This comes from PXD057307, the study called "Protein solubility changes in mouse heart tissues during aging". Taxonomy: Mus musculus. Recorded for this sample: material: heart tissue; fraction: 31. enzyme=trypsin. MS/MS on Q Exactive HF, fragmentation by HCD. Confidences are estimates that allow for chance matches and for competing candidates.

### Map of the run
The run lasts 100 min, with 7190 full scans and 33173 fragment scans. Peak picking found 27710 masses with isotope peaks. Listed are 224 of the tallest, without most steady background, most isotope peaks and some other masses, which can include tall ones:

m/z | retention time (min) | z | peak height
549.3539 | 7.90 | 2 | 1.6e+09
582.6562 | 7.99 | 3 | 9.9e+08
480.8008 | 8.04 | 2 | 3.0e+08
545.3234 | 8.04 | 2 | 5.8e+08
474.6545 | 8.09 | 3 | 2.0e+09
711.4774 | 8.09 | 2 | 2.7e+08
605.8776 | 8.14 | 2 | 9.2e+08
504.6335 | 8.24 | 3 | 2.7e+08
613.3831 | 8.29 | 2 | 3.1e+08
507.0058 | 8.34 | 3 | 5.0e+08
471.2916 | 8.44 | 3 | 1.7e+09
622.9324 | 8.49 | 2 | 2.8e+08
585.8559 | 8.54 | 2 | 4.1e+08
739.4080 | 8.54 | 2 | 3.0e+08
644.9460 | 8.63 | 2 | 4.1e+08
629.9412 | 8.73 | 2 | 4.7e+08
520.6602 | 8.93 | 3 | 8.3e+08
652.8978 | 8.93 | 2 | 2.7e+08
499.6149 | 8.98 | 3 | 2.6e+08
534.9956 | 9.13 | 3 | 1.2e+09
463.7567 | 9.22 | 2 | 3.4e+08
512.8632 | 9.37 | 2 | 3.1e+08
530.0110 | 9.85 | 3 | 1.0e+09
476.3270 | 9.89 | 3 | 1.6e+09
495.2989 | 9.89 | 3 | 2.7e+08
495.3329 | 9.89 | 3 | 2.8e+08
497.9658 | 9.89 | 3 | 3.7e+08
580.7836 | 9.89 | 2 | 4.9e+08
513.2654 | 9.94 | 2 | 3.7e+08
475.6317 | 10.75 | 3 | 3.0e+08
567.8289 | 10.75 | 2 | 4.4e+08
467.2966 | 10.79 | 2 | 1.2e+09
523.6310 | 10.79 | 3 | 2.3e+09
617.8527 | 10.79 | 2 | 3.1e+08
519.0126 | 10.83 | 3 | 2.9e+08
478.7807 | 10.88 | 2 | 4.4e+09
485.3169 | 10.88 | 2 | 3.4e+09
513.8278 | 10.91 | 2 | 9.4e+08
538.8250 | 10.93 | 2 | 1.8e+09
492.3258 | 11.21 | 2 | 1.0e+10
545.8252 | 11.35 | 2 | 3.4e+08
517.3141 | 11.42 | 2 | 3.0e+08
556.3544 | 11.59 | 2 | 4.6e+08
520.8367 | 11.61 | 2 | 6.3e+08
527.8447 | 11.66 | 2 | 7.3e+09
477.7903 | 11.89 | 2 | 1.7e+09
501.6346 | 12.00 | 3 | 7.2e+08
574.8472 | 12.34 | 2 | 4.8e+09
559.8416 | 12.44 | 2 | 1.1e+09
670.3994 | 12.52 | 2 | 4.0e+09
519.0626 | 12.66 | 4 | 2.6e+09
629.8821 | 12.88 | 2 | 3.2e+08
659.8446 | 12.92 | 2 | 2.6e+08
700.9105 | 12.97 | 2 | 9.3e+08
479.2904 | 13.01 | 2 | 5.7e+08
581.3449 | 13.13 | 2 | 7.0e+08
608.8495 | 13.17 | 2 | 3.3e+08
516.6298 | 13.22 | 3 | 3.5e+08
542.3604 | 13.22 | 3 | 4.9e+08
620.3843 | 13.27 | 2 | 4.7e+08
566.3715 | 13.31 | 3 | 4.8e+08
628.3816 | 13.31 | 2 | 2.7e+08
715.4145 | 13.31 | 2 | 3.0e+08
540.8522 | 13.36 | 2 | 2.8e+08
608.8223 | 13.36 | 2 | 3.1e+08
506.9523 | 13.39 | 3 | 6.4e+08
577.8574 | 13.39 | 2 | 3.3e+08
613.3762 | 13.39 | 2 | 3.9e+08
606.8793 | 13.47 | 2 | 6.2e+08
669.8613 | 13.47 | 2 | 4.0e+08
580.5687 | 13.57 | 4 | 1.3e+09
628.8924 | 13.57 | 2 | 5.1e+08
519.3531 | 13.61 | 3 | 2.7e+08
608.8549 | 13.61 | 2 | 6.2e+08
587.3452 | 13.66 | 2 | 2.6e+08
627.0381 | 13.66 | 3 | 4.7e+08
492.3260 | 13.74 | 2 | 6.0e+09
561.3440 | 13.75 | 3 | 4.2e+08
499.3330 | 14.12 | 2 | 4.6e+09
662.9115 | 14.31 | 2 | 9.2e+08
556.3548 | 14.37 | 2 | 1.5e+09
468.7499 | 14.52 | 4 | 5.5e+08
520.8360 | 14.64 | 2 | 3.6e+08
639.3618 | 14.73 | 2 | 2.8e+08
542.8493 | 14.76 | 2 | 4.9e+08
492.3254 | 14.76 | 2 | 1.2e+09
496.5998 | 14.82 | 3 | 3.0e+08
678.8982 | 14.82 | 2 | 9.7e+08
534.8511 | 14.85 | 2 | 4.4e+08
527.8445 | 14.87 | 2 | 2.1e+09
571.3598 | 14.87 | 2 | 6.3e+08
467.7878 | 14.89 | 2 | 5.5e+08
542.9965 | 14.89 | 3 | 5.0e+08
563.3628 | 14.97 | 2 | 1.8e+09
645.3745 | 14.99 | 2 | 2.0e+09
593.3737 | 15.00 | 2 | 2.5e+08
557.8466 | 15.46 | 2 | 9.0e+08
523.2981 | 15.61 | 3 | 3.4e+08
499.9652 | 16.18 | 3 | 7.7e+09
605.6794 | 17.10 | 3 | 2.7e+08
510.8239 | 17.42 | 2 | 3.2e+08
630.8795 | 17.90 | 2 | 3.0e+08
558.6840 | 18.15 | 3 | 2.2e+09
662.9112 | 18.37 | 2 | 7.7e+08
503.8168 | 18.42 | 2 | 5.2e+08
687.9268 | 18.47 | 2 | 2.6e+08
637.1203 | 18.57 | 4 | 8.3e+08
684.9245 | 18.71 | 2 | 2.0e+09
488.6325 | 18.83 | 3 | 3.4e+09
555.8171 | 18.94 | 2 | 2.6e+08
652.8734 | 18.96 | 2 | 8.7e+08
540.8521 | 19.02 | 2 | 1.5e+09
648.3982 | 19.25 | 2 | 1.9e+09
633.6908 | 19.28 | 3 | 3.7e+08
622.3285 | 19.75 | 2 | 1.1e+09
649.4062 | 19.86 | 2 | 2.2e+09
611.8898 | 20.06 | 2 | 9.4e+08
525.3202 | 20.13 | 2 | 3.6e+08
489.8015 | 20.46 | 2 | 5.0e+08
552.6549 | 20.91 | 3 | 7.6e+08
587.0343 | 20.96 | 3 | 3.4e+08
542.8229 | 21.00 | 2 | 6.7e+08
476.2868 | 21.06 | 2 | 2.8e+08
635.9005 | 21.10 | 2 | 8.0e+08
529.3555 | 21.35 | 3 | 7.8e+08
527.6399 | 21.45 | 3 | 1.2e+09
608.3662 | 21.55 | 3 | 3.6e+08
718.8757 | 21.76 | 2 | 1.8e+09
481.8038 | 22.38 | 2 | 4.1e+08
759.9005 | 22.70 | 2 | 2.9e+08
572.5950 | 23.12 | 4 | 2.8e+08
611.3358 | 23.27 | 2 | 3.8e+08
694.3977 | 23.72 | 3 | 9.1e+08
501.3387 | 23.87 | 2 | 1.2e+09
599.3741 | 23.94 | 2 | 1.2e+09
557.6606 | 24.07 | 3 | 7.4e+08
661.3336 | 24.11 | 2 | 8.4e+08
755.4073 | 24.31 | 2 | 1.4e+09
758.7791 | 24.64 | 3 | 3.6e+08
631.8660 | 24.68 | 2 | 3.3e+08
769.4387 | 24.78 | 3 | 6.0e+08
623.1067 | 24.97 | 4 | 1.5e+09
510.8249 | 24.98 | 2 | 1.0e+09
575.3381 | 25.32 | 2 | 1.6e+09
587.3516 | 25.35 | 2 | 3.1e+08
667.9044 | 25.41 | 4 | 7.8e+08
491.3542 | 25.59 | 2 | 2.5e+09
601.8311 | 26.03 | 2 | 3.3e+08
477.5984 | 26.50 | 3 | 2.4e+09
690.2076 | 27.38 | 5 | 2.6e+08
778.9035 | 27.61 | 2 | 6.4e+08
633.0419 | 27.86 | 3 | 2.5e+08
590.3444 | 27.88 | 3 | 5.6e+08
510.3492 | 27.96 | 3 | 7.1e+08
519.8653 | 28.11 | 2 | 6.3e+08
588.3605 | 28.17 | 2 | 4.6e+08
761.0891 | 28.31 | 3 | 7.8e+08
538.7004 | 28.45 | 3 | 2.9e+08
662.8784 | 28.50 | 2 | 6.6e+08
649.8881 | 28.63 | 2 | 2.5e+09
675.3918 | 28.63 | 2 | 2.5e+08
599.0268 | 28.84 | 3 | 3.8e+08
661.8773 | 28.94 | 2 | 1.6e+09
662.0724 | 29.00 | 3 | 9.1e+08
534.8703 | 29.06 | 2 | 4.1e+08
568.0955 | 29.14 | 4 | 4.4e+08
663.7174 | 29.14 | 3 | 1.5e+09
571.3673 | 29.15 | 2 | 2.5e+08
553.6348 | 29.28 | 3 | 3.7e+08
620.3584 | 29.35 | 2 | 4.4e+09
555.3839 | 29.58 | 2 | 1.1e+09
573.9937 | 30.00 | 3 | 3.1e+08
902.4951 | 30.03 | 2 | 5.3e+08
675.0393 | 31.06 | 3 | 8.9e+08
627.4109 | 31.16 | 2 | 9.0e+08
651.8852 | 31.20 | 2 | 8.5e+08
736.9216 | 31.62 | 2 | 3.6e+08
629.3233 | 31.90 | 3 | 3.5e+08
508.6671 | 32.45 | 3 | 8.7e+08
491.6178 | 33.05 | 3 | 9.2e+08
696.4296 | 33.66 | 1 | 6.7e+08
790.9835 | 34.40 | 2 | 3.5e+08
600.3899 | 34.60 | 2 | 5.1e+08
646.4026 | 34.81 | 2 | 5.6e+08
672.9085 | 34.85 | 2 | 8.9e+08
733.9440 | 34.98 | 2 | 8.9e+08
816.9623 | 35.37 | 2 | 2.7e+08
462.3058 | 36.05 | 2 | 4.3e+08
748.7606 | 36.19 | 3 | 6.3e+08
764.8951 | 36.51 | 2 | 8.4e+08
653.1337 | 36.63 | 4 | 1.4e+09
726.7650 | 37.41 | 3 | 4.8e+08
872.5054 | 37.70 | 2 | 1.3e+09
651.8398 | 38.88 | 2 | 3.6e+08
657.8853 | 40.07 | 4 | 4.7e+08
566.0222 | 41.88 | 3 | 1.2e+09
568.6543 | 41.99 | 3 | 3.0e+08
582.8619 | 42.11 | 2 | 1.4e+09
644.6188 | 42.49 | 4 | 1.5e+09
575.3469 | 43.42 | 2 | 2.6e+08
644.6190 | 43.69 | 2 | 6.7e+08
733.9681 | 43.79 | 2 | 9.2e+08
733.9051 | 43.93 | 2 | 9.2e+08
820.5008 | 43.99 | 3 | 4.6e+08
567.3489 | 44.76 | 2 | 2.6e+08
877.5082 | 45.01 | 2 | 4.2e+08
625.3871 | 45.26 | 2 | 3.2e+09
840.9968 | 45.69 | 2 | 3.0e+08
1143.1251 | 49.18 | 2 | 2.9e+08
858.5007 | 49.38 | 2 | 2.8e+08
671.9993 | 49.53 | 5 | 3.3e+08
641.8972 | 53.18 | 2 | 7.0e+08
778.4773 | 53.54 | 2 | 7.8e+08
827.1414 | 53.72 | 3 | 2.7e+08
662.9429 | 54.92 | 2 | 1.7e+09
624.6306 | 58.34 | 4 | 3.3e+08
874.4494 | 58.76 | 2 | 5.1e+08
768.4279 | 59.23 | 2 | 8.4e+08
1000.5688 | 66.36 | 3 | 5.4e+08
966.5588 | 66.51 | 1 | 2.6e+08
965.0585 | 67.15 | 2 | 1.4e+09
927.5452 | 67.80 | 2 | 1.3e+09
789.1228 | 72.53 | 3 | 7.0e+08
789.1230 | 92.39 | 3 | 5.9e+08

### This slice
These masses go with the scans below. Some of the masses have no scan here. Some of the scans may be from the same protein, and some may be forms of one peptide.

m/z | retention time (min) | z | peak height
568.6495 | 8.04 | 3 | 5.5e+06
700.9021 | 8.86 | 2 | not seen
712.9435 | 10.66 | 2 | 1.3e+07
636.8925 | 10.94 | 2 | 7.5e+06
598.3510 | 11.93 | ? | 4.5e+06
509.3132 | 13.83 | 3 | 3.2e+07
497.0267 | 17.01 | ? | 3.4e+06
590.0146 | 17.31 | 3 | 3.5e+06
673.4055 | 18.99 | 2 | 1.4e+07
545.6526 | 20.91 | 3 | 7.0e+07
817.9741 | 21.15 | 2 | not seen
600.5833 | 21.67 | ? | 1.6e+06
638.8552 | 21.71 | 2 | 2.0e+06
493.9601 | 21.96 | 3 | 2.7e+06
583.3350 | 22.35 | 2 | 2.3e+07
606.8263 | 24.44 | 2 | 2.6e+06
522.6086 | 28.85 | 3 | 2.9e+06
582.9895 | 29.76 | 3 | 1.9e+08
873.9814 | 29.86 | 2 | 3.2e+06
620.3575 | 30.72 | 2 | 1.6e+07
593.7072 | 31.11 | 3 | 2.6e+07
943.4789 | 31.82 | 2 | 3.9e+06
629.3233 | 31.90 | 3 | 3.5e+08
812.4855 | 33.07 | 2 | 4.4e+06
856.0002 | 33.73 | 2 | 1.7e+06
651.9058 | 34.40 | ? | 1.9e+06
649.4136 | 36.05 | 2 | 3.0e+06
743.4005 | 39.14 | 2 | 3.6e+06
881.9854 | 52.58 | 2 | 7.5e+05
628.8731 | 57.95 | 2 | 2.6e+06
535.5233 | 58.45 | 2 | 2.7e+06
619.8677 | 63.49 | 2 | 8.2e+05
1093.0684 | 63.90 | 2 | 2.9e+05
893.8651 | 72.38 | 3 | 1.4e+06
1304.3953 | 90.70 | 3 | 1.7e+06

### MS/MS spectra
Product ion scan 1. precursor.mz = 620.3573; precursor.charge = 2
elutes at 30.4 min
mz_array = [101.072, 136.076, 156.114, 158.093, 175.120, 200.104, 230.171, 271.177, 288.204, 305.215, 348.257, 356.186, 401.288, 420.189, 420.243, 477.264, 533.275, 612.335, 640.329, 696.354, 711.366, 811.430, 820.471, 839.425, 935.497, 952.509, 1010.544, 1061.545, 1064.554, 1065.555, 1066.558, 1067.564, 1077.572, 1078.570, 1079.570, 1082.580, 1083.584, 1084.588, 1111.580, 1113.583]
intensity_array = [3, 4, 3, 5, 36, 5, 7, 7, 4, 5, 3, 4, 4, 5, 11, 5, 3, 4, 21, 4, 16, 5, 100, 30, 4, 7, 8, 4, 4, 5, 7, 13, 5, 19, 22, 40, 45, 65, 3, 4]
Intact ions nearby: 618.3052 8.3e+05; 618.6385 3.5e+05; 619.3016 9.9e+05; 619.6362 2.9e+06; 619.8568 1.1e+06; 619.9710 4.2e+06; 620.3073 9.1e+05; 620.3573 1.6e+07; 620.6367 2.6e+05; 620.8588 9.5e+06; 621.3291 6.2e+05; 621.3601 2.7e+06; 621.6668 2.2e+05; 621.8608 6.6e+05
First choice: [TMTpro]-DGYAQILR [99%]
Protein: Aconitate hydratase, mitochondrial (Aco2, Q99KI0)
Annotated peaks:
- y1+, 175.12
- y2+, 288.20
- y3+, 401.29
- y7+, 820.47
- b1+, 420.24
- b2+, 477.26
- b3+, 640.33
- b4+, 711.37
- b5+, 839.43
- b6+, 952.51
- y1-NH3+, 158.09
- y2-NH3+, 271.18
- a3+, 612.34
- a5+, 811.43
- internal AQ, 200.10
- internal GYAQ, 420.19
- imm(Q), 101.07
- imm(Y), 136.08
- cleaved tag, 305.22

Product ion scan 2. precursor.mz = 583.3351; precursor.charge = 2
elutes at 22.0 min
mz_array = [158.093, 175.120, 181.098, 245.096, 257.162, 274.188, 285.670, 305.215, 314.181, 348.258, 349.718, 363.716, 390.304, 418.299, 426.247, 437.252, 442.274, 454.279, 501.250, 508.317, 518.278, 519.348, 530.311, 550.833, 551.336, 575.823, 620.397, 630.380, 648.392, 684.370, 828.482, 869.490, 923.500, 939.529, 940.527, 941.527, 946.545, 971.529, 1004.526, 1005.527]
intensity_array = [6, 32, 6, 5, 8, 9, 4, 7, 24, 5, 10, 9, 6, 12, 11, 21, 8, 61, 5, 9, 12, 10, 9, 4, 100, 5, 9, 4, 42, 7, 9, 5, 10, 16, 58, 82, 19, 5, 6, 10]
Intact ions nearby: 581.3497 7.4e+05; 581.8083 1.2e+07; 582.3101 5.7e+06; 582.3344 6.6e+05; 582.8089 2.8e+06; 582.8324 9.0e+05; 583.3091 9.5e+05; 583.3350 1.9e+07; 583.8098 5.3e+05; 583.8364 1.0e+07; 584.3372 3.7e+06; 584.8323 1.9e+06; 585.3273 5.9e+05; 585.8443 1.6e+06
First choice: [TMTpro]-LTEPM[Oxidation]VR [99%]
Protein: NADH-ubiquinone oxidoreductase 75 kDa subunit, mitochondrial (Ndufs1, Q91VD9)
Annotated peaks:
- y1+, 175.12
- y2+, 274.19
- y4+, 518.28
- b1+, 418.30
- b2+, 519.35
- b3+, 648.39
- y1-NH3+, 158.09
- y2-NH3+, 257.16
- y4-CH4SO+, 454.28
- y4-NH3+, 501.25
- y6-CH4SO+, 684.37
- b3-H2O+, 630.38
- b5-CH4SO+, 828.48
- a1+, 390.30
- a3+, 620.40
- parent-CH4SO++, 551.34
- cleaved tag, 305.22

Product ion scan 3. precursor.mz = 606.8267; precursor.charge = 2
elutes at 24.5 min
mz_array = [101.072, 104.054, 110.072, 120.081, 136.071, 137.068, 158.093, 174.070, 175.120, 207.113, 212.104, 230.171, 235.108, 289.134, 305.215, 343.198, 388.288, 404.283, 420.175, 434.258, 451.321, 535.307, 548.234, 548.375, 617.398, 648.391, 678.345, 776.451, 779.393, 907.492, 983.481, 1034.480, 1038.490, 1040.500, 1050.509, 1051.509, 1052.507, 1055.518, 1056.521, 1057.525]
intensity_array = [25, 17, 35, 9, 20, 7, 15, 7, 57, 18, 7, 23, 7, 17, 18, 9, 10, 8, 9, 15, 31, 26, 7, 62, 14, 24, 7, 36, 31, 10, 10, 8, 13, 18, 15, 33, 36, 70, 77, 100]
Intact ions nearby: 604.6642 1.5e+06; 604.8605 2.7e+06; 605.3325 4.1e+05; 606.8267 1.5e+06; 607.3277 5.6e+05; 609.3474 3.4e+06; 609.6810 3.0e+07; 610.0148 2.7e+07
First choice: [TMTpro]-ETLQMMR [99%]
Protein: Junction-mediating and -regulatory protein (Jmy, Q9QXM1)
Annotated peaks:
- y1+, 175.12
- y5+, 678.35
- y6+, 779.39
- b1+, 434.26
- b2+, 535.31
- b3+, 648.39
- b4+, 776.45
- b5+, 907.49
- y1-NH3+, 158.09
- y2-NH3+, 289.13
- y3-NH3+, 420.18
- y4-NH3+, 548.23
- internal TLQ, 343.20
- imm(Q), 101.07
- imm(M), 104.05
- cleaved tag, 305.22

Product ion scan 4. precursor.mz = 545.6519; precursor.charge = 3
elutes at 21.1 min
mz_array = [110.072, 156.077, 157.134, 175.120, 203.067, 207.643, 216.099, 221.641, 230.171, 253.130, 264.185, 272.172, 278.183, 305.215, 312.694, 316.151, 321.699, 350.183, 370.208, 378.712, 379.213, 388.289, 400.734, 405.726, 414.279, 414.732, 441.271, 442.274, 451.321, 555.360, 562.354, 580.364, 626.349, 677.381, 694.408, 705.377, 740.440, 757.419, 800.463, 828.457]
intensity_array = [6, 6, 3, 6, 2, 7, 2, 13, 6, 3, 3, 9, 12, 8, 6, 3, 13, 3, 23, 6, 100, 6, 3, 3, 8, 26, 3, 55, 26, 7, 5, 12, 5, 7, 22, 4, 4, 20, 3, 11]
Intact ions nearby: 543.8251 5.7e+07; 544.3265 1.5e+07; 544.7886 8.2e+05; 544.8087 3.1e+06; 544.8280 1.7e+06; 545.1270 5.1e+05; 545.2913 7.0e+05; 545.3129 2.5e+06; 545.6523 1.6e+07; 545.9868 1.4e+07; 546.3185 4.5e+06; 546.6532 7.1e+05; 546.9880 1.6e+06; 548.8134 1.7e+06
First choice: [TMTpro]-HLSDAINEK[TMTpro] [99%]
Protein: Mitochondrial inner membrane m-AAA protease component AFG3L2 (Afg3l2, Q8JZQ2)
Annotated peaks:
- y1+, 451.32
- y2+, 580.36
- y3+, 694.41
- b1+, 442.27
- b1++, 221.64
- b2+, 555.36
- b2++, 278.18
- b3++, 321.70
- b4+, 757.42
- b4++, 379.21
- b5+, 828.46
- b5++, 414.73
- y2-H2O+, 562.35
- y3-NH3+, 677.38
- b3-H2O++, 312.69
- b4-H2O++, 370.21
- b5-H2O++, 405.73
- a1+, 414.28
- a5+, 800.46
- internal SD, 203.07
- internal LSD, 316.15
- imm(H), 110.07
- cleaved tag, 305.22

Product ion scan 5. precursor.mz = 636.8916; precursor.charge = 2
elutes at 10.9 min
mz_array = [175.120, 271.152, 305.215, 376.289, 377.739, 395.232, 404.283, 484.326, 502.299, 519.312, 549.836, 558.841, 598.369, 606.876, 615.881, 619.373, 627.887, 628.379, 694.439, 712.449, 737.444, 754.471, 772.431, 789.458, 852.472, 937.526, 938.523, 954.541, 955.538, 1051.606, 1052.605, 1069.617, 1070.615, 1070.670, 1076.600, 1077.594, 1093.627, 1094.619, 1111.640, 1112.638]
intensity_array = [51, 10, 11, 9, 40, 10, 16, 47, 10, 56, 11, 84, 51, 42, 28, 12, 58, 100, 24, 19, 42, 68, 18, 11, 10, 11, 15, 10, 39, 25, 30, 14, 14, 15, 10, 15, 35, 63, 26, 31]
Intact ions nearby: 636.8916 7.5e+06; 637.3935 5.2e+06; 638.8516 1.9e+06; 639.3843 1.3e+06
First choice: [TMTpro]-VDGGRPVLR [99%]
Protein: Basement membrane-specific heparan sulfate proteoglycan core protein (Hspg2, E9PZ16)
Annotated peaks:
- y1+, 175.12
- y4+, 484.33
- y7+, 754.47
- y7++, 377.74
- b1+, 404.28
- b2+, 519.31
- b5+, 789.46
- b5++, 395.23
- b8++, 549.84
- y7-NH3+, 737.44
- y8-NH3+, 852.47
- b5-NH3+, 772.43
- a1+, 376.29
- parent-H2O++, 627.89
- parent-NH3++, 628.38
- internal GGR, 271.15
- cleaved tag, 305.22

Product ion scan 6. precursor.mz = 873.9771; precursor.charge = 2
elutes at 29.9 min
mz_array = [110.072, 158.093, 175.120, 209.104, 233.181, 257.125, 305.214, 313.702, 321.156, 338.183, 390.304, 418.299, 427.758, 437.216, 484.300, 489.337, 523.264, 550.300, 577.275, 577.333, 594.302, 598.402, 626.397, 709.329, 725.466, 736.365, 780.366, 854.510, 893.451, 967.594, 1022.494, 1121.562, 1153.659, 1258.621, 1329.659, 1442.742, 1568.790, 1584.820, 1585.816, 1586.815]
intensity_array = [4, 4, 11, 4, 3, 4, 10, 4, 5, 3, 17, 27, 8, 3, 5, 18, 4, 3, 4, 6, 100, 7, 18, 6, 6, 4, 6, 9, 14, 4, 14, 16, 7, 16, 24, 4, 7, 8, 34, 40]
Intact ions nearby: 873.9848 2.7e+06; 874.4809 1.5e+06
First choice: [TMTpro]-IAHVELADAGQYR [99%]
Protein: Basement membrane-specific heparan sulfate proteoglycan core protein (Hspg2, E9PZ16)
Annotated peaks:
- y1+, 175.12
- y2+, 338.18
- y4+, 523.26
- y5+, 594.30
- y6+, 709.33
- y7+, 780.37
- y8+, 893.45
- y9+, 1022.49
- y10+, 1121.56
- y11+, 1258.62
- y12+, 1329.66
- b1+, 418.30
- b2+, 489.34
- b3+, 626.40
- b4+, 725.47
- b5+, 854.51
- b6+, 967.59
- b6++, 484.30
- b8+, 1153.66
- b8++, 577.33
- y1-NH3+, 158.09
- y2-NH3+, 321.16
- y5-NH3+, 577.28
- a1+, 390.30
- a3+, 598.40
- internal AH, 209.10
- internal AGQ, 257.13
- internal AHVE, 437.22
- imm(H), 110.07
- cleaved tag, 305.21

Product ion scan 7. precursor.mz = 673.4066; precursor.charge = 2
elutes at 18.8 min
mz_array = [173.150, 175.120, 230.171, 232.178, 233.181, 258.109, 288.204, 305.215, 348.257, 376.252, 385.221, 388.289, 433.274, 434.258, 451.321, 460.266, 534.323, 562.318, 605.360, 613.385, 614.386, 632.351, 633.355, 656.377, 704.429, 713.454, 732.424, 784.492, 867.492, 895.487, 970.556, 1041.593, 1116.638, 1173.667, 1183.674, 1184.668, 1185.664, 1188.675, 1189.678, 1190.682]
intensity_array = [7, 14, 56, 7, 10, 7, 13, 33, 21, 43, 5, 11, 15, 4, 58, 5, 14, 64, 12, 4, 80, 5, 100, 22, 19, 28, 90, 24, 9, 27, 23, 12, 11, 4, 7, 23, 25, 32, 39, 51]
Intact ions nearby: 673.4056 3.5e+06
First choice: [TMTpro]-AGEAVYK[TMTpro] [99%]
Protein: FAD synthase (Flad1, Q8R123)
Annotated peaks:
- y1+, 451.32
- y2+, 614.39
- y3+, 713.45
- y4+, 784.49
- y6+, 970.56
- b1+, 376.25
- b2+, 433.27
- b3+, 562.32
- b4+, 633.36
- b5+, 732.42
- b6+, 895.49
- a1+, 348.26
- a3+, 534.32
- a4+, 605.36
- a5+, 704.43
- a6+, 867.49
- internal GEA, 258.11
- cleaved tag, 305.22

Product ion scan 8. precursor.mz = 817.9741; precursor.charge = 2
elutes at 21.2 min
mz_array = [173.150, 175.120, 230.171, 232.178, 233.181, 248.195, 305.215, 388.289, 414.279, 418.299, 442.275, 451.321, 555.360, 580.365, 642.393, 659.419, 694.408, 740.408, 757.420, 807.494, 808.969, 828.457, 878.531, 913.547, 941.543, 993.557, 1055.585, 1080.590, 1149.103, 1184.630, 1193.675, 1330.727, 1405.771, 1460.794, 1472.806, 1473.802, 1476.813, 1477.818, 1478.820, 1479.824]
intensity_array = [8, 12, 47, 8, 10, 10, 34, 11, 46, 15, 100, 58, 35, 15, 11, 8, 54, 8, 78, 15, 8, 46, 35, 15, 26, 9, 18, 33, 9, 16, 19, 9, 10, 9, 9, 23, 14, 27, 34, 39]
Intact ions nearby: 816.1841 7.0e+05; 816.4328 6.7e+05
Same neutral mass as scan 4, at another charge and at about the same time. The peaks in common include that scan's b1+, b2+, b4+, b5+, y1+, y2+ and y3+.
First choice: [TMTpro]-HLSDAINEK[TMTpro] [99%]
Protein: Mitochondrial inner membrane m-AAA protease component AFG3L2 (Afg3l2, Q8JZQ2)
Annotated peaks:
- y1+, 451.32
- y2+, 580.37
- y3+, 694.41
- y4+, 807.49
- y5+, 878.53
- y6+, 993.56
- y7+, 1080.59
- y8+, 1193.68
- b1+, 442.28
- b2+, 555.36
- b3+, 642.39
- b4+, 757.42
- b5+, 828.46
- b6+, 941.54
- b7+, 1055.59
- b8+, 1184.63
- a1+, 414.28
- a6+, 913.55
- parent-H2O++, 808.97
- cleaved tag, 305.22

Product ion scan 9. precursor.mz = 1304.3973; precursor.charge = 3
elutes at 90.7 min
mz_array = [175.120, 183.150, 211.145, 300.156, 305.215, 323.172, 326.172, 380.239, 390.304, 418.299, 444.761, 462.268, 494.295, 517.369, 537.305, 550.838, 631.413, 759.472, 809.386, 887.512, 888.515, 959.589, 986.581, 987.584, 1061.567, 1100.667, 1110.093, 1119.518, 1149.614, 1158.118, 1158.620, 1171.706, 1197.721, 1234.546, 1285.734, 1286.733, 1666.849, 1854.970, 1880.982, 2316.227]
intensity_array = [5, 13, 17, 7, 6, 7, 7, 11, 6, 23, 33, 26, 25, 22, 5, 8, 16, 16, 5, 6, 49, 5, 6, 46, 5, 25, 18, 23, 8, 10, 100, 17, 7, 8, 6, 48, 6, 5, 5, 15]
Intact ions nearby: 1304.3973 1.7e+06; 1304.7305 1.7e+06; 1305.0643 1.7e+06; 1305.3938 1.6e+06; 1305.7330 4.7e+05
First choice: [TMTpro]-LVNQEVLADPLVPPQLTIK[TMTpro]DFYMTDSISR [99%]
Protein: NADH-ubiquinone oxidoreductase 75 kDa subunit, mitochondrial (Ndufs1, Q91VD9)
Annotated peaks:
- y1+, 175.12
- y4+, 462.27
- y7+, 809.39
- y9+, 1119.52
- y10+, 1234.55
- y11+, 1666.85
- y13+, 1880.98
- y15++, 1061.57
- y16++, 1110.09
- y17+, 2316.23
- y17++, 1158.62
- b1+, 418.30
- b2+, 517.37
- b3+, 631.41
- b4+, 759.47
- b5+, 888.52
- b6+, 987.58
- b7+, 1100.67
- b8+, 1171.71
- b9+, 1286.73
- y17-H2O++, 1149.61
- a1+, 390.30
- a6+, 959.59
- internal PL-CO, 183.15
- internal PL, 211.15
- internal LAD, 300.16
- internal PPQ, 323.17
- internal DPL, 326.17
- internal PPQLT, 537.31
- cleaved tag, 305.22

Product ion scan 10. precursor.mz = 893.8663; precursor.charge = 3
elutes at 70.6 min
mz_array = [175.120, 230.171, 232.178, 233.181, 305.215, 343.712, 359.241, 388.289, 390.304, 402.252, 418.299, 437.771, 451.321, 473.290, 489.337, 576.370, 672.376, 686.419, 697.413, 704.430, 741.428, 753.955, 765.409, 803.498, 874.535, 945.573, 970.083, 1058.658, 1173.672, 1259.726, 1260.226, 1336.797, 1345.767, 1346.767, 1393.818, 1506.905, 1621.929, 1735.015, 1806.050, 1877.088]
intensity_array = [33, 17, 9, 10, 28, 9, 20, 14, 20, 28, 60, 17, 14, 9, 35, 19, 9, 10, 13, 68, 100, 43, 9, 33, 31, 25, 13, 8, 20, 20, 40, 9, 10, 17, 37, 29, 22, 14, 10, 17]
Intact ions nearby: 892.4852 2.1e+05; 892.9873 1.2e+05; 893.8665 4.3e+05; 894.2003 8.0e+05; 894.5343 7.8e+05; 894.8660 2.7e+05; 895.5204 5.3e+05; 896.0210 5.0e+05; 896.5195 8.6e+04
First choice: [TMTpro]-IASQVAALDLGYK[TMTpro]PGVEAIR [99%]
Protein: NADH-ubiquinone oxidoreductase 75 kDa subunit, mitochondrial (Ndufs1, Q91VD9)
Annotated peaks:
- y1+, 175.12
- y3+, 359.24
- y7+, 741.43
- y9+, 1336.80
- y10+, 1393.82
- y10++, 697.41
- y11+, 1506.91
- y11++, 753.96
- y12+, 1621.93
- y13+, 1735.02
- y14+, 1806.05
- y15+, 1877.09
- b1+, 418.30
- b2+, 489.34
- b3+, 576.37
- b4+, 704.43
- b5+, 803.50
- b6+, 874.54
- b7+, 945.57
- b8+, 1058.66
- b13++, 970.08
- b4-H2O+, 686.42
- a1+, 390.30
- cleaved tag, 305.22

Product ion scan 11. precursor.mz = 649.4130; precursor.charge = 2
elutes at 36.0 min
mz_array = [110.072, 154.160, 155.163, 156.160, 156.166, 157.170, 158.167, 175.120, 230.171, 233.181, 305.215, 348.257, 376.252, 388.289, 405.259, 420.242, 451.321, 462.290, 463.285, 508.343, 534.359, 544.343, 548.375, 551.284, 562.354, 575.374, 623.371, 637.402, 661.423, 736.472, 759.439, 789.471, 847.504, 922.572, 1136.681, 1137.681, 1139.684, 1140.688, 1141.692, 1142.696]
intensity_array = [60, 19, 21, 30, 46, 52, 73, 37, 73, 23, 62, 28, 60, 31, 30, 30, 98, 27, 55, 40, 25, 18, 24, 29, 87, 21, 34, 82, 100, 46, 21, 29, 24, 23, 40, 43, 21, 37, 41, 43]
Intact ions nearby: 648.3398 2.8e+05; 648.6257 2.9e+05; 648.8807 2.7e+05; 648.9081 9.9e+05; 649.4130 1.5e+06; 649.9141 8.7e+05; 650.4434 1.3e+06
First choice: [TMTpro]-ALGAMVK[TMTpro] [80%]; or [TMTpro]-AGLGMLK[TMTpro] [10%]
The evidence is split between these peptides.
Protein: Stalled ribosome sensor GCN1 (Gcn1, E9PVA8), if the peptide is right
Annotated peaks for the leading candidate:
- y1+, 451.32
- y6+, 922.57
- b1+, 376.25
- b6+, 847.50
- a1+, 348.26
- cleaved tag, 305.22

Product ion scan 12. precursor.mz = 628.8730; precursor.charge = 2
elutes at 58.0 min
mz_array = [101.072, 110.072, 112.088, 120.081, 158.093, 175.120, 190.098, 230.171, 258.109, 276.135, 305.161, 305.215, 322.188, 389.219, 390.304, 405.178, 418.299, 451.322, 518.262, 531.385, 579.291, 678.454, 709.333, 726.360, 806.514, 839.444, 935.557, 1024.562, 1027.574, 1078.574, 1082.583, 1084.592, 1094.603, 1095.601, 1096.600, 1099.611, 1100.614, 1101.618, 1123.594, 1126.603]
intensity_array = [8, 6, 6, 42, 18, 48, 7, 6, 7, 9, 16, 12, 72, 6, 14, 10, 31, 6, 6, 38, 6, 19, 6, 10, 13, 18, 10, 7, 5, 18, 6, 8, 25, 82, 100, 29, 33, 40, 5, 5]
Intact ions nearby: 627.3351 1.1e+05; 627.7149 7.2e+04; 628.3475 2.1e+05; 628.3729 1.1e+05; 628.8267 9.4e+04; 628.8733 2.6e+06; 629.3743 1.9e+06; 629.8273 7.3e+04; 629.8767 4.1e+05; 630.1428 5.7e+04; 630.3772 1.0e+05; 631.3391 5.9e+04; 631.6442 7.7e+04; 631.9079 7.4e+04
First choice: [TMTpro]-ILFQEFR [99%]
Protein: Myosin-14 (Myh14, Q6URW6)
Annotated peaks:
- y1+, 175.12
- y2+, 322.19
- y4+, 579.29
- y5+, 726.36
- y6+, 839.44
- b1+, 418.30
- b2+, 531.39
- b3+, 678.45
- b4+, 806.51
- b5+, 935.56
- y1-NH3+, 158.09
- y2-NH3+, 305.16
- y5-NH3+, 709.33
- a1+, 390.30
- internal QE, 258.11
- internal FQ, 276.14
- internal LFQ, 389.22
- internal FQE, 405.18
- internal LFQE, 518.26
- imm(Q), 101.07
- imm(R-NH3), 112.09
- imm(F), 120.08
- cleaved tag, 305.22

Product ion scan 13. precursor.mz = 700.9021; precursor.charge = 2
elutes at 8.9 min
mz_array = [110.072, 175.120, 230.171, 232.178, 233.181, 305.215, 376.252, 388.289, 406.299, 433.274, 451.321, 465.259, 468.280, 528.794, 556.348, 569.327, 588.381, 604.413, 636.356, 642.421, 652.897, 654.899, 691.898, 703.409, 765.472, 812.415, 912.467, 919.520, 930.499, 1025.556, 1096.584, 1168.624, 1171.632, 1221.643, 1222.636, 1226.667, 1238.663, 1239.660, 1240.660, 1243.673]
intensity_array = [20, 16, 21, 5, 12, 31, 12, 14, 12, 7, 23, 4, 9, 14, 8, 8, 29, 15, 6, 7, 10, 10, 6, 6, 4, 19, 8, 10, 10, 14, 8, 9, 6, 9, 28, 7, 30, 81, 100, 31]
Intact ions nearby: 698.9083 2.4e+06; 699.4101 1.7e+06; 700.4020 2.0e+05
First choice: [TMTpro]-ALSSAGQHVAR [99%]
Protein: Basement membrane-specific heparan sulfate proteoglycan core protein (Hspg2, E9PZ16)
Annotated peaks:
- y1+, 175.12
- y9+, 912.47
- y10+, 1025.56
- b1+, 376.25
- b7+, 919.52
- b8++, 528.79
- y4-NH3+, 465.26
- b9-H2O++, 569.33
- parent-H2O++, 691.90
- imm(H), 110.07
- cleaved tag, 305.22

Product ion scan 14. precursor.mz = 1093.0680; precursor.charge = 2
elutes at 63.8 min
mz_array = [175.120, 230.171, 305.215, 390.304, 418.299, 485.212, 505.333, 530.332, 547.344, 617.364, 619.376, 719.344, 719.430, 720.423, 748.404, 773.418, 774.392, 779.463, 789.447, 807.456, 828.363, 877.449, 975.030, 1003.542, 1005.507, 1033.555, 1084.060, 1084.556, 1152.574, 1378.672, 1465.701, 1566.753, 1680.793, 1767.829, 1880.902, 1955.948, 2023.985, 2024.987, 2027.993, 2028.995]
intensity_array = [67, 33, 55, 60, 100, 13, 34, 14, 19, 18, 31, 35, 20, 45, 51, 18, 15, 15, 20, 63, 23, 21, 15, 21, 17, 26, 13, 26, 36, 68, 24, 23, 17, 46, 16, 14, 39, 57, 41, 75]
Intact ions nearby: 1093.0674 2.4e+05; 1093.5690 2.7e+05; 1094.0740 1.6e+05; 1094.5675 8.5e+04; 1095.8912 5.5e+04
First choice: [TMTpro]-LSNTSPEFQEMSLLER [99%]
Protein: Phosphatidylinositol-3-phosphatase SAC1 (Sacm1l, Q9EP69)
Annotated peaks:
- y1+, 175.12
- y4+, 530.33
- y5+, 617.36
- y6+, 748.40
- y7+, 877.45
- y8+, 1005.51
- y9+, 1152.57
- y11+, 1378.67
- y12+, 1465.70
- y13+, 1566.75
- y14+, 1680.79
- y15+, 1767.83
- b1+, 418.30
- b2+, 505.33
- b3+, 619.38
- b4+, 720.42
- b5+, 807.46
- b7+, 1033.56
- b5-H2O+, 789.45
- a1+, 390.30
- a5+, 779.46
- parent-H2O++, 1084.06
- parent-NH3++, 1084.56
- cleaved tag, 305.22

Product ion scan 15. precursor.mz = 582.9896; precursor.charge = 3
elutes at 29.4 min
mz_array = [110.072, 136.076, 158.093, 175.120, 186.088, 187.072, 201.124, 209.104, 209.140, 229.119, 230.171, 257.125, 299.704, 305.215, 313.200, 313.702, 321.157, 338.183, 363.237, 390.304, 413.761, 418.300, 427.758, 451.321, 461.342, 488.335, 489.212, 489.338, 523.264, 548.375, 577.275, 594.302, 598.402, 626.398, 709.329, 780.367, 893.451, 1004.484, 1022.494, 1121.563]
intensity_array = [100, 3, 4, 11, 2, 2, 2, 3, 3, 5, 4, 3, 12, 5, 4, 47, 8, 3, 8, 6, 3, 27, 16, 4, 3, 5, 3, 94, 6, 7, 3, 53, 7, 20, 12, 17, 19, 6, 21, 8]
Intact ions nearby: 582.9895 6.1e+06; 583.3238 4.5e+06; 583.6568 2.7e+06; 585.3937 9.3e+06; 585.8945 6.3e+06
Same neutral mass as scan 6, in a different charge state and at about the same time. The peaks in common include that scan's y2+, y4+, y5+, y6+, y7+, y8+, y9+ and y10+.
First choice: [TMTpro]-IAHVELADAGQYR [99%]
Protein: Basement membrane-specific heparan sulfate proteoglycan core protein (Hspg2, E9PZ16)
Annotated peaks:
- y1+, 175.12
- y2+, 338.18
- y4+, 523.26
- y5+, 594.30
- y6+, 709.33
- y7+, 780.37
- y8+, 893.45
- y9+, 1022.49
- y10+, 1121.56
- b1+, 418.30
- b2+, 489.34
- b3+, 626.40
- b3++, 313.70
- b4++, 363.24
- b5++, 427.76
- y1-NH3+, 158.09
- y2-NH3+, 321.16
- y5-NH3+, 577.28
- y9-H2O+, 1004.48
- a1+, 390.30
- a2+, 461.34
- a3+, 598.40
- internal GQ, 186.09
- internal AD, 187.07
- internal VE-CO, 201.12
- internal AH, 209.10
- internal VE, 229.12
- internal AGQ, 257.13
- imm(H), 110.07
- imm(Y), 136.08
- cleaved tag, 305.22

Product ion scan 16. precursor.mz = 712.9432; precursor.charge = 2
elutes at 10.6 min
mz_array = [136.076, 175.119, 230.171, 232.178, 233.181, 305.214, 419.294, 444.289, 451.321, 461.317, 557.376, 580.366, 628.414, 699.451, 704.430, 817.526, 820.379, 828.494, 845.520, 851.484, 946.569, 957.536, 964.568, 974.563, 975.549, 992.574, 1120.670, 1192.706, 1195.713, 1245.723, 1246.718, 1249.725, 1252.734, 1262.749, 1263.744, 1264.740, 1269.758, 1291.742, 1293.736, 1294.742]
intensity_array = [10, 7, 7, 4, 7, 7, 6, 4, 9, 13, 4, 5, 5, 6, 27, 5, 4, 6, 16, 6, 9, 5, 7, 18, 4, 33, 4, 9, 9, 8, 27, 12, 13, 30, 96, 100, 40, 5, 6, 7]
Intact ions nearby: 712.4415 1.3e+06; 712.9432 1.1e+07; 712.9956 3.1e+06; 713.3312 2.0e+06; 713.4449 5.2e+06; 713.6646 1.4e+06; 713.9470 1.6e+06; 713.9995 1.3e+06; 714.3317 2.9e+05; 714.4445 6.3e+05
First choice: [TMTpro]-RIAAEEK[TMTpro] [85%]; or [TMTpro]-RLAAEEK[TMTpro] [10%]
The sequence fits with Ile and with Leu.
Protein: ATP synthase F(0) complex subunit e, mitochondrial (Atp5me, Q06185) (or a close relative)
Annotated peaks for the leading candidate:
- y1+, 451.32
- y2+, 580.37
- y5+, 851.48
- y6+, 964.57
- b1+, 461.32
- b5+, 845.52
- b6+, 974.56
- b2-NH3+, 557.38
- b3-NH3+, 628.41
- b4-NH3+, 699.45
- b5-NH3+, 828.49
- b6-NH3+, 957.54
- a5+, 817.53
- a6+, 946.57
- parent-NH3++, 704.43
- cleaved tag, 305.21

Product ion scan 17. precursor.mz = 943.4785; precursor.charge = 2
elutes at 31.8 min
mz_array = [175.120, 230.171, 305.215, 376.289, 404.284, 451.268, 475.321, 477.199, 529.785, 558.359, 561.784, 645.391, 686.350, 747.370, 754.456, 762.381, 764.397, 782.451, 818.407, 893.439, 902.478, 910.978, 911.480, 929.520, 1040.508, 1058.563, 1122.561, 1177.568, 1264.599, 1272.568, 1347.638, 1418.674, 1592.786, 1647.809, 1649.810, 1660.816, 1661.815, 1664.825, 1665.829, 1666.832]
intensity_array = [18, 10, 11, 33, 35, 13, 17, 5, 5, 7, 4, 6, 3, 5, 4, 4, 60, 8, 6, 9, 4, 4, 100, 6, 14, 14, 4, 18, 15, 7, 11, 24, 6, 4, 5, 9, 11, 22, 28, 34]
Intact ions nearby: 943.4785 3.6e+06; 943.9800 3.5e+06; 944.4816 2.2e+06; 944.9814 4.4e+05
First choice: [TMTpro]-VAM[Oxidation]SHFEPSEYIR [99%]
Protein: Aconitate hydratase, mitochondrial (Aco2, Q99KI0)
Annotated peaks:
- y1+, 175.12
- y3+, 451.27
- y6+, 764.40
- y7+, 893.44
- y8+, 1040.51
- y9+, 1177.57
- y10+, 1264.60
- b1+, 404.28
- b2+, 475.32
- b7+, 1122.56
- b7++, 561.78
- y6-NH3+, 747.37
- y11-CH4SO+, 1347.64
- y12-CH4SO+, 1418.67
- b3-CH4SO+, 558.36
- b4-CH4SO+, 645.39
- b5-CH4SO+, 782.45
- b6-CH4SO+, 929.52
- b7-CH4SO+, 1058.56
- a1+, 376.29
- parent-CH4SO++, 911.48
- internal PSEY, 477.20
- cleaved tag, 305.22

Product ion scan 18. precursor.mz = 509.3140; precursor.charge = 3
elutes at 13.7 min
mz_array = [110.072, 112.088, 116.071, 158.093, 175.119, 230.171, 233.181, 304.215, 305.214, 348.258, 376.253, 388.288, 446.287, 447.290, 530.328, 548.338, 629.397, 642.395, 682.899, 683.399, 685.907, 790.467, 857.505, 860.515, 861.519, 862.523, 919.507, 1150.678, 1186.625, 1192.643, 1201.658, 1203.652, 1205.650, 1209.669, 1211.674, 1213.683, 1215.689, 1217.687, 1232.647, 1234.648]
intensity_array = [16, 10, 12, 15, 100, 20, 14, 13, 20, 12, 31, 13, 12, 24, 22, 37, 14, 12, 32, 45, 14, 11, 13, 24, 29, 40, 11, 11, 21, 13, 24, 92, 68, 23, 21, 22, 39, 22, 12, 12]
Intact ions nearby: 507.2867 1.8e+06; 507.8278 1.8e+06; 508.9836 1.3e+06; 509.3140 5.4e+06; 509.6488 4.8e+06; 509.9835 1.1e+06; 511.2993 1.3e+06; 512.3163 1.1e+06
First choice: [TMTpro]-AATLEEK[TMTpro]R [99%]
Protein: Myosin-14 (Myh14, Q6URW6)
Annotated peaks:
- y1+, 175.12
- y2++, 304.22
- y7+, 1150.68
- b1+, 376.25
- b2+, 447.29
- b3+, 548.34
- b5+, 790.47
- b6+, 919.51
- y1-NH3+, 158.09
- b3-H2O+, 530.33
- a1+, 348.26
- imm(R-NH3), 112.09
- cleaved tag, 305.21

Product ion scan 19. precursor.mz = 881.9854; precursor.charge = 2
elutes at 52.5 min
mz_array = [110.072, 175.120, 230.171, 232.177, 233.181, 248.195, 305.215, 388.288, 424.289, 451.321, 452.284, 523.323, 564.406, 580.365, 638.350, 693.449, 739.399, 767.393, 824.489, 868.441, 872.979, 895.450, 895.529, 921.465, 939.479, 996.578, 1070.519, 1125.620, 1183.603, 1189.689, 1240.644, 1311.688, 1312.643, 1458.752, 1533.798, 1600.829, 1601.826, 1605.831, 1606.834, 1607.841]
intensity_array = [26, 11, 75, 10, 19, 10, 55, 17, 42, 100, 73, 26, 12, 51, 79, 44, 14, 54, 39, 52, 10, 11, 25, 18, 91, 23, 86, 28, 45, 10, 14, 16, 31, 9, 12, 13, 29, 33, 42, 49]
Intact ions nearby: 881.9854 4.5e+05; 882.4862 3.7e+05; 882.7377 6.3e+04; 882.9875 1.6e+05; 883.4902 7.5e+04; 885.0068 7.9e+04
First choice: [TMTpro]-FADETAMLEK[TMTpro] [99%]
Protein: Prolyl-tRNA synthetase associated domain-containing protein 1 (Prorsd1, Q9D820)
Annotated peaks:
- y1+, 451.32
- y2+, 580.37
- y3+, 693.45
- y4+, 824.49
- y5+, 895.53
- y6+, 996.58
- y7+, 1125.62
- y8+, 1240.64
- y9+, 1311.69
- b1+, 452.28
- b2+, 523.32
- b3+, 638.35
- b4+, 767.39
- b5+, 868.44
- b6+, 939.48
- b7+, 1070.52
- b8+, 1183.60
- b9+, 1312.64
- b6-H2O+, 921.47
- a1+, 424.29
- a4+, 739.40
- parent-H2O++, 872.98
- cleaved tag, 305.22

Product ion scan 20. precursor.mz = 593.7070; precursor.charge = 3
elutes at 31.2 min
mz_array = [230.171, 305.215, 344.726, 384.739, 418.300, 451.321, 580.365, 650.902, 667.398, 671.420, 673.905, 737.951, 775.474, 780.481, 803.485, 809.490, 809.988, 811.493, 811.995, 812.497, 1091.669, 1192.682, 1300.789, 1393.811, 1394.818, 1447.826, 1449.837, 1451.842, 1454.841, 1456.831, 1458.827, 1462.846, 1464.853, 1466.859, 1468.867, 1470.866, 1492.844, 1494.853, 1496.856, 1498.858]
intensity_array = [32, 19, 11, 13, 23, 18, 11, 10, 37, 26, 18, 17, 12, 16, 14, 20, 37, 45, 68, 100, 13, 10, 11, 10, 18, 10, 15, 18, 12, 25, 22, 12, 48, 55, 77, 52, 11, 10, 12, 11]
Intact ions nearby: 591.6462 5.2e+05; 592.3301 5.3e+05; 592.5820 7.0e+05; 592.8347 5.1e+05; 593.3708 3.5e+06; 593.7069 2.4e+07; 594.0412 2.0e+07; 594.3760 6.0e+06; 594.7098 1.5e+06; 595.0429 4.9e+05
First choice: [TMTpro]-LNRPLTLSEK[TMTpro] [99%]
Protein: Aconitate hydratase, mitochondrial (Aco2, Q99KI0)
Annotated peaks:
- y1+, 451.32
- y2+, 580.37
- y3+, 667.40
- y4+, 780.48
- y7+, 1091.67
- b1+, 418.30
- b3++, 344.73
- b3-NH3+, 671.42
- b4-NH3++, 384.74
- cleaved tag, 305.22

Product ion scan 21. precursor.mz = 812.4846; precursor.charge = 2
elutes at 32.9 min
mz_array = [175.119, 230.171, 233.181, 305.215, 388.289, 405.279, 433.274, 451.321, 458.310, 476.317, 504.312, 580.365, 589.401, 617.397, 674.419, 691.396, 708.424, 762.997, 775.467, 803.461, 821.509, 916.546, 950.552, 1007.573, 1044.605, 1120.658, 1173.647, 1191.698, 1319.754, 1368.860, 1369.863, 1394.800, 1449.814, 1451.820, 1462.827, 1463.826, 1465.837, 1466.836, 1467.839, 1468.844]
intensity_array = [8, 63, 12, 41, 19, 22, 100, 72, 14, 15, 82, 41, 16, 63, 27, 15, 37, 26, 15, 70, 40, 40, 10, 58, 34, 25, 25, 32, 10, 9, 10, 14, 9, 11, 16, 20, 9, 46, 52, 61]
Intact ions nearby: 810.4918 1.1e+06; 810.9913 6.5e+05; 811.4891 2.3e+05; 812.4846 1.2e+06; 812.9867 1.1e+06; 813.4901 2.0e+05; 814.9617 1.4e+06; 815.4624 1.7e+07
First choice: [TMTpro]-QALGELQEK[TMTpro] [99%]
Protein: FAD synthase (Flad1, Q8R123)
Annotated peaks:
- y1+, 451.32
- y2+, 580.37
- y3+, 708.42
- y4+, 821.51
- y5+, 950.55
- y6+, 1007.57
- y7+, 1120.66
- y8+, 1191.70
- b1+, 433.27
- b2+, 504.31
- b3+, 617.40
- b4+, 674.42
- b5+, 803.46
- b6+, 916.55
- b7+, 1044.61
- b8+, 1173.65
- y3-NH3+, 691.40
- a1+, 405.28
- a2+, 476.32
- a3+, 589.40
- a5+, 775.47
- cleaved tag, 305.22

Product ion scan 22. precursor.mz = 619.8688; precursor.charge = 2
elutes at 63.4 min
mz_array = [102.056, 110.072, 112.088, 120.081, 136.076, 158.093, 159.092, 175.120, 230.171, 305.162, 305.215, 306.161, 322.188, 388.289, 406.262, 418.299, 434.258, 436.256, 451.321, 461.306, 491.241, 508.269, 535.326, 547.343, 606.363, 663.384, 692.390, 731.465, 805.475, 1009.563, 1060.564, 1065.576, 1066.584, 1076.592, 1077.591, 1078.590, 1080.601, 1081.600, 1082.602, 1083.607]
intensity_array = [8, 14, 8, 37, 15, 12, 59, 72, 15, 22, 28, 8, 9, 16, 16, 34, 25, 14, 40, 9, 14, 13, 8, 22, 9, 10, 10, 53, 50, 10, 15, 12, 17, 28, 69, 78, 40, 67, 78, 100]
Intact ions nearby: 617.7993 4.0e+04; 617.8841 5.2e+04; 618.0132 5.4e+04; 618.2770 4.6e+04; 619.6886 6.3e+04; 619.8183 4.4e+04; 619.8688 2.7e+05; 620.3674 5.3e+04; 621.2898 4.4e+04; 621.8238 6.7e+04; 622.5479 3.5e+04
First choice: [TMTpro]-EIALWFR [98%]
Protein: Nucleoside diphosphate kinase 3 (Nme3, Q9WV85)
Annotated peaks:
- y1+, 175.12
- y2+, 322.19
- y3+, 508.27
- y5+, 692.39
- y6+, 805.48
- b1+, 434.26
- b2+, 547.34
- b4+, 731.47
- y1-NH3+, 158.09
- y2-NH3+, 305.16
- y3-NH3+, 491.24
- a1+, 406.26
- imm(E), 102.06
- imm(R-NH3), 112.09
- imm(F), 120.08
- imm(W), 159.09
- cleaved tag, 305.22

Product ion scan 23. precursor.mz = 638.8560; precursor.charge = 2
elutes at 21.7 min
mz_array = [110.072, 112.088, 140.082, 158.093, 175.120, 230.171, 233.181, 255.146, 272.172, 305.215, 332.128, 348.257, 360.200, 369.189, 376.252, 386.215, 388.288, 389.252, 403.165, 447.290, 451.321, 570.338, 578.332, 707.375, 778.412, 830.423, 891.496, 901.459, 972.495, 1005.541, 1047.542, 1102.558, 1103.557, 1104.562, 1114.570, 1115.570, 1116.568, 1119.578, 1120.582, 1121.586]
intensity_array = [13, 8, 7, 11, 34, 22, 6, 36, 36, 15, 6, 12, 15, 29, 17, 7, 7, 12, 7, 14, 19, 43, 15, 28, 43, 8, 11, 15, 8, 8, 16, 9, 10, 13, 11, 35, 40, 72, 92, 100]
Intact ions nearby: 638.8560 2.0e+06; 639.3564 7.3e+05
First choice: [TMTpro]-AAMEAINPR [99%]
Protein: Elongator complex protein 1 (Elp1, Q7TT37)
Annotated peaks:
- y1+, 175.12
- y2+, 272.17
- y3+, 386.22
- y5+, 570.34
- y7+, 830.42
- y8+, 901.46
- b1+, 376.25
- b2+, 447.29
- b3+, 578.33
- b4+, 707.38
- b5+, 778.41
- b6+, 891.50
- b7+, 1005.54
- y1-NH3+, 158.09
- y2-NH3+, 255.15
- y3-NH3+, 369.19
- a1+, 348.26
- internal AME, 332.13
- internal AMEA, 403.17
- imm(R-NH3), 112.09
- cleaved tag, 305.22

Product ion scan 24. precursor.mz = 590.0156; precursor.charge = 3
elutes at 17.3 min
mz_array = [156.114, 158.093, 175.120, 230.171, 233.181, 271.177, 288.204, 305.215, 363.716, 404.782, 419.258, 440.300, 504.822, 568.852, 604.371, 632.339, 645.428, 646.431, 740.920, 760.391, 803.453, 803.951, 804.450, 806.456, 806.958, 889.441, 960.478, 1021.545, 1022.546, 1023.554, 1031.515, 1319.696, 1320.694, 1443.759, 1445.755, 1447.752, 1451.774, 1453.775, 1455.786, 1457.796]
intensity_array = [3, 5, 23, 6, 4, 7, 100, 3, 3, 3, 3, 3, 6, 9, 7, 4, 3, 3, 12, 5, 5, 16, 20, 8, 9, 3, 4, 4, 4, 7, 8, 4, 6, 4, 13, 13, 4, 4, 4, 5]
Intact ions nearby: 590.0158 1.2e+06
First choice: [TMTpro]-K[TMTpro]AAEQAASDLR [99%]
Protein: Myosin-14 (Myh14, Q6URW6)
Annotated peaks:
- y1+, 175.12
- y2+, 288.20
- y6+, 632.34
- y7+, 760.39
- y8+, 889.44
- y9+, 960.48
- y10+, 1031.52
- b2++, 404.78
- b3++, 440.30
- b4++, 504.82
- b5++, 568.85
- b6++, 604.37
- b9++, 740.92
- y1-NH3+, 158.09
- y2-NH3+, 271.18
- cleaved tag, 305.22

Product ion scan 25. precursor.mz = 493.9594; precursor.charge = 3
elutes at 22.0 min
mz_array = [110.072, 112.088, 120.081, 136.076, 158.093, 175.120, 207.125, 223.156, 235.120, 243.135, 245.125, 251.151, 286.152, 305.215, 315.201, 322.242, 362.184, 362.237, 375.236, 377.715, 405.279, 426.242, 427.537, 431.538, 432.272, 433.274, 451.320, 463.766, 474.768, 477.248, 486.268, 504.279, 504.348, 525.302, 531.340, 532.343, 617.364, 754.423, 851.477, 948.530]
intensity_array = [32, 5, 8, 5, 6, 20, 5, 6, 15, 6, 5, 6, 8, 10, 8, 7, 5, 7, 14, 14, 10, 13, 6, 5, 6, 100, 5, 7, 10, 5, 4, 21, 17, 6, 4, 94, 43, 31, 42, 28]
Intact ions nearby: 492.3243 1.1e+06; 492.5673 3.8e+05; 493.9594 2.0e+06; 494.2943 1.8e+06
First choice: [TMTpro]-QVPPHIELSR [99%]
Protein: PALM2-AKAP2 fusion protein (Pakap, O54931)
Annotated peaks:
- y1+, 175.12
- y3+, 375.24
- y4+, 504.28
- y5+, 617.36
- y6+, 754.42
- y6++, 377.72
- y7+, 851.48
- y7++, 426.24
- y8+, 948.53
- y8++, 474.77
- b1+, 433.27
- b2+, 532.34
- y1-NH3+, 158.09
- y2-NH3+, 245.13
- y4-H2O+, 486.27
- a1+, 405.28
- a2+, 504.35
- internal PH-CO, 207.13
- internal HI-CO, 223.16
- internal PH, 235.12
- internal IE, 243.14
- internal HI, 251.15
- internal PHIE, 477.25
- imm(H), 110.07
- imm(R-NH3), 112.09
- cleaved tag, 305.22

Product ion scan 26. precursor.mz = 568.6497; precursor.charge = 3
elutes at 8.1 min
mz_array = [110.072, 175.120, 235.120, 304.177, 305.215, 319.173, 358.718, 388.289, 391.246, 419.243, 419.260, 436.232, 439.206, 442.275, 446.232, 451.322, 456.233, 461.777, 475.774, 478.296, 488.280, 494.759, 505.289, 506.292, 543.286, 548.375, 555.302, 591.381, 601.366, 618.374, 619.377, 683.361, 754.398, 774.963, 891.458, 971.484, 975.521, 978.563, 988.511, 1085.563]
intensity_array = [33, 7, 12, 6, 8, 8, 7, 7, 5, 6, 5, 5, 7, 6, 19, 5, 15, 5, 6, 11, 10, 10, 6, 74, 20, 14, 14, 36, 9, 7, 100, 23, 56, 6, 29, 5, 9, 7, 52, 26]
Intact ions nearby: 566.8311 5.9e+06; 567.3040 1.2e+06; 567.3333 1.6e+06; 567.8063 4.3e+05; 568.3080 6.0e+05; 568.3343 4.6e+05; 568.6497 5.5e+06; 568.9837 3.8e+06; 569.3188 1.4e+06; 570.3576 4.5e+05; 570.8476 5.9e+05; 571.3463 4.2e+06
First choice: [TMTpro]-GGSLPPHAQVHGSR [99%]
Protein: Basement membrane-specific heparan sulfate proteoglycan core protein (Hspg2, E9PZ16)
Annotated peaks:
- y1+, 175.12
- y3+, 319.17
- y4+, 456.23
- y5+, 555.30
- y6+, 683.36
- y7+, 754.40
- y8+, 891.46
- y8++, 446.23
- y9+, 988.51
- y9++, 494.76
- y10+, 1085.56
- y10++, 543.29
- b2+, 419.26
- b3+, 506.29
- b4+, 619.38
- b7++, 475.77
- y4-NH3+, 439.21
- y9-NH3+, 971.48
- b3-H2O+, 488.28
- b4-H2O+, 601.37
- a3+, 478.30
- a4+, 591.38
- internal PH, 235.12
- internal HAQV, 436.23
- imm(H), 110.07
- cleaved tag, 305.22

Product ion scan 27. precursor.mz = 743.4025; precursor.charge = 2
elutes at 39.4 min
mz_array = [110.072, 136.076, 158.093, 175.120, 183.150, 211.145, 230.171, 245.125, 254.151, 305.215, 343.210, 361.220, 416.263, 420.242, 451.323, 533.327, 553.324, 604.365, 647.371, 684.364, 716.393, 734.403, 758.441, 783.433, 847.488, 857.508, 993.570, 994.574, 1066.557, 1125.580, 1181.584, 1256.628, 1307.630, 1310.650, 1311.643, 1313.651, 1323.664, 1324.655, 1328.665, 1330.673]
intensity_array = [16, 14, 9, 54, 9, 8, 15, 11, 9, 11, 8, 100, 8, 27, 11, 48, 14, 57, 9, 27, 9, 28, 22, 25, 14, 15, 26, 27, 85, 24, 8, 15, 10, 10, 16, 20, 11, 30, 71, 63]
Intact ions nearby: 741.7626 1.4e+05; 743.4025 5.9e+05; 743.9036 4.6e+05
First choice: [TMTpro]-DINSLYDVSR [99%]
Protein: 1-phosphatidylinositol 4,5-bisphosphate phosphodiesterase gamma-2 (Plcg2, Q8CIH5)
Annotated peaks:
- y1+, 175.12
- y3+, 361.22
- y9+, 1066.56
- b1+, 420.24
- b2+, 533.33
- b3+, 647.37
- b4+, 734.40
- b5+, 847.49
- b7+, 1125.58
- y1-NH3+, 158.09
- y2-NH3+, 245.13
- y3-H2O+, 343.21
- b4-H2O+, 716.39
- imm(Y), 136.08
- cleaved tag, 305.22

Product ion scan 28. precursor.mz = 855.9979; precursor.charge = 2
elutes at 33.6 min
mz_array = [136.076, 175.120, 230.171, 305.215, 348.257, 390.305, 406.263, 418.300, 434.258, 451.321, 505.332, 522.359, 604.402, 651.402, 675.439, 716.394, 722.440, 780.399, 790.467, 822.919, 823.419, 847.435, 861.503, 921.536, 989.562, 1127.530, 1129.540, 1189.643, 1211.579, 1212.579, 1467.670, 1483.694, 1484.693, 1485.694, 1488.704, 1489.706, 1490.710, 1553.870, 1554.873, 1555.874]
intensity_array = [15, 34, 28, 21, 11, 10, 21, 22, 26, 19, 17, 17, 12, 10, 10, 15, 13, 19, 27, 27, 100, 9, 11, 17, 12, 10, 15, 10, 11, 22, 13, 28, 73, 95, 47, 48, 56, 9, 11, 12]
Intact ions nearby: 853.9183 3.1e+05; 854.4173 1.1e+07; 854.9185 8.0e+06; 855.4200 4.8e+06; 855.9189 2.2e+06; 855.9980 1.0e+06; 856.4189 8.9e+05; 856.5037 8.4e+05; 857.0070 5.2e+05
First choice: [TMTpro]-LSVADAQAEAK[TMTpro] [99%]
Protein: Stalled ribosome sensor GCN1 (Gcn1, E9PVA8)
Annotated peaks:
- y1+, 451.32
- y2+, 522.36
- y3+, 651.40
- y4+, 722.44
- y6+, 921.54
- b1+, 418.30
- b2+, 505.33
- b3+, 604.40
- b4+, 675.44
- b5+, 790.47
- b6+, 861.50
- b7+, 989.56
- b9+, 1189.64
- a1+, 390.31
- cleaved tag, 305.22

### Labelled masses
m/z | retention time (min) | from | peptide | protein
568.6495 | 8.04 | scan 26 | [TMTpro]-GGSLPPHAQVHGSR | Hspg2
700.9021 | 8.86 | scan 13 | [TMTpro]-ALSSAGQHVAR | Hspg2
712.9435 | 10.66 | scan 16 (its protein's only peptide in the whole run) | [TMTpro]-RIAAEEK[TMTpro] | Atp5me (or a close relative) (rests on one peptide)
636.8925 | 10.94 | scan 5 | [TMTpro]-VDGGRPVLR | Hspg2
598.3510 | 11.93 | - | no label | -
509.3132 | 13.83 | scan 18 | [TMTpro]-AATLEEK[TMTpro]R | Myh14
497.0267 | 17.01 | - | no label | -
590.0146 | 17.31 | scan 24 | [TMTpro]-K[TMTpro]AAEQAASDLR | Myh14
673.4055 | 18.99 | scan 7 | [TMTpro]-AGEAVYK[TMTpro] | Flad1
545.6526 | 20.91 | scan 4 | [TMTpro]-HLSDAINEK[TMTpro] | Afg3l2
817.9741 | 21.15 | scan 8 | [TMTpro]-HLSDAINEK[TMTpro] | Afg3l2
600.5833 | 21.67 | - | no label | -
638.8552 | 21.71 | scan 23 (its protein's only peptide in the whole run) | [TMTpro]-AAMEAINPR | Elp1 (rests on one peptide)
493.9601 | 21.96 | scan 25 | [TMTpro]-QVPPHIELSR | Pakap
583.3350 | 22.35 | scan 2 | [TMTpro]-LTEPM[Oxidation]VR | Ndufs1
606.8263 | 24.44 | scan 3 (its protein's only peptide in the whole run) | [TMTpro]-ETLQMMR | Jmy (rests on one peptide)
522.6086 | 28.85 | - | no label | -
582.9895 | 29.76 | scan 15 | [TMTpro]-IAHVELADAGQYR | Hspg2
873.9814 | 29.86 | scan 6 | [TMTpro]-IAHVELADAGQYR | Hspg2
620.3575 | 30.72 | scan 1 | [TMTpro]-DGYAQILR | Aco2
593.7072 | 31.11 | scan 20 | [TMTpro]-LNRPLTLSEK[TMTpro] | Aco2
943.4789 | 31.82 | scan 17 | [TMTpro]-VAM[Oxidation]SHFEPSEYIR | Aco2
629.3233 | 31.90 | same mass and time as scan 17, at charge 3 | [TMTpro]-VAM[Oxidation]SHFEPSEYIR | Aco2
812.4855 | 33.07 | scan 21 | [TMTpro]-QALGELQEK[TMTpro] | Flad1
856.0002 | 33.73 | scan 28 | [TMTpro]-LSVADAQAEAK[TMTpro] | Gcn1
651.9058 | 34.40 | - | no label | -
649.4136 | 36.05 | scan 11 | [TMTpro]-ALGAMVK[TMTpro] (uncertain) | Gcn1, if the peptide is right
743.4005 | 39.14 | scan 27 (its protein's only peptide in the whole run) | [TMTpro]-DINSLYDVSR | Plcg2 (rests on one peptide)
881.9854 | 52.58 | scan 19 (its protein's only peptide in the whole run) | [TMTpro]-FADETAMLEK[TMTpro] | Prorsd1 (rests on one peptide)
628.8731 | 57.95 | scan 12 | [TMTpro]-ILFQEFR | Myh14
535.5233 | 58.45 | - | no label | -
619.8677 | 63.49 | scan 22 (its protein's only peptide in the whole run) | [TMTpro]-EIALWFR | Nme3 (rests on one peptide)
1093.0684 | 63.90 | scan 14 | [TMTpro]-LSNTSPEFQEMSLLER | Sacm1l
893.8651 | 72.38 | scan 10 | [TMTpro]-IASQVAALDLGYK[TMTpro]PGVEAIR | Ndufs1
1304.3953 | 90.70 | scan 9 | [TMTpro]-LVNQEVLADPLVPPQLTIK[TMTpro]DFYMTDSISR | Ndufs1

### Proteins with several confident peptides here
- Scans 1, 17 and 20: 3 peptides of Aconitate hydratase, mitochondrial (Aco2, Q99KI0). These scans cover residues 32-44, 59-68 and 430-437 of its 780 residues.
- Scans 2, 9 and 10: 3 peptides of NADH-ubiquinone oxidoreductase 75 kDa subunit, mitochondrial (Ndufs1, Q91VD9). These scans cover residues 302-308, 519-538 and 674-702 of its 727 residues.
- Scans 5, 6, 13, 15 and 26: 4 peptides of Basement membrane-specific heparan sulfate proteoglycan core protein (Hspg2, E9PZ16). These scans cover residues 1934-1944, 2087-2100, 3538-3550 and 4022-4030 of its 4383 residues.
- Scans 7 and 21: 2 peptides of FAD synthase (Flad1, Q8R123). These scans cover residues 267-273 and 374-382 of its 492 residues.
- Scans 12, 18 and 24: 3 peptides of Myosin-14 (Myh14, Q6URW6). These scans cover residues 740-746, 1556-1566 and 1746-1753 of its 2000 residues.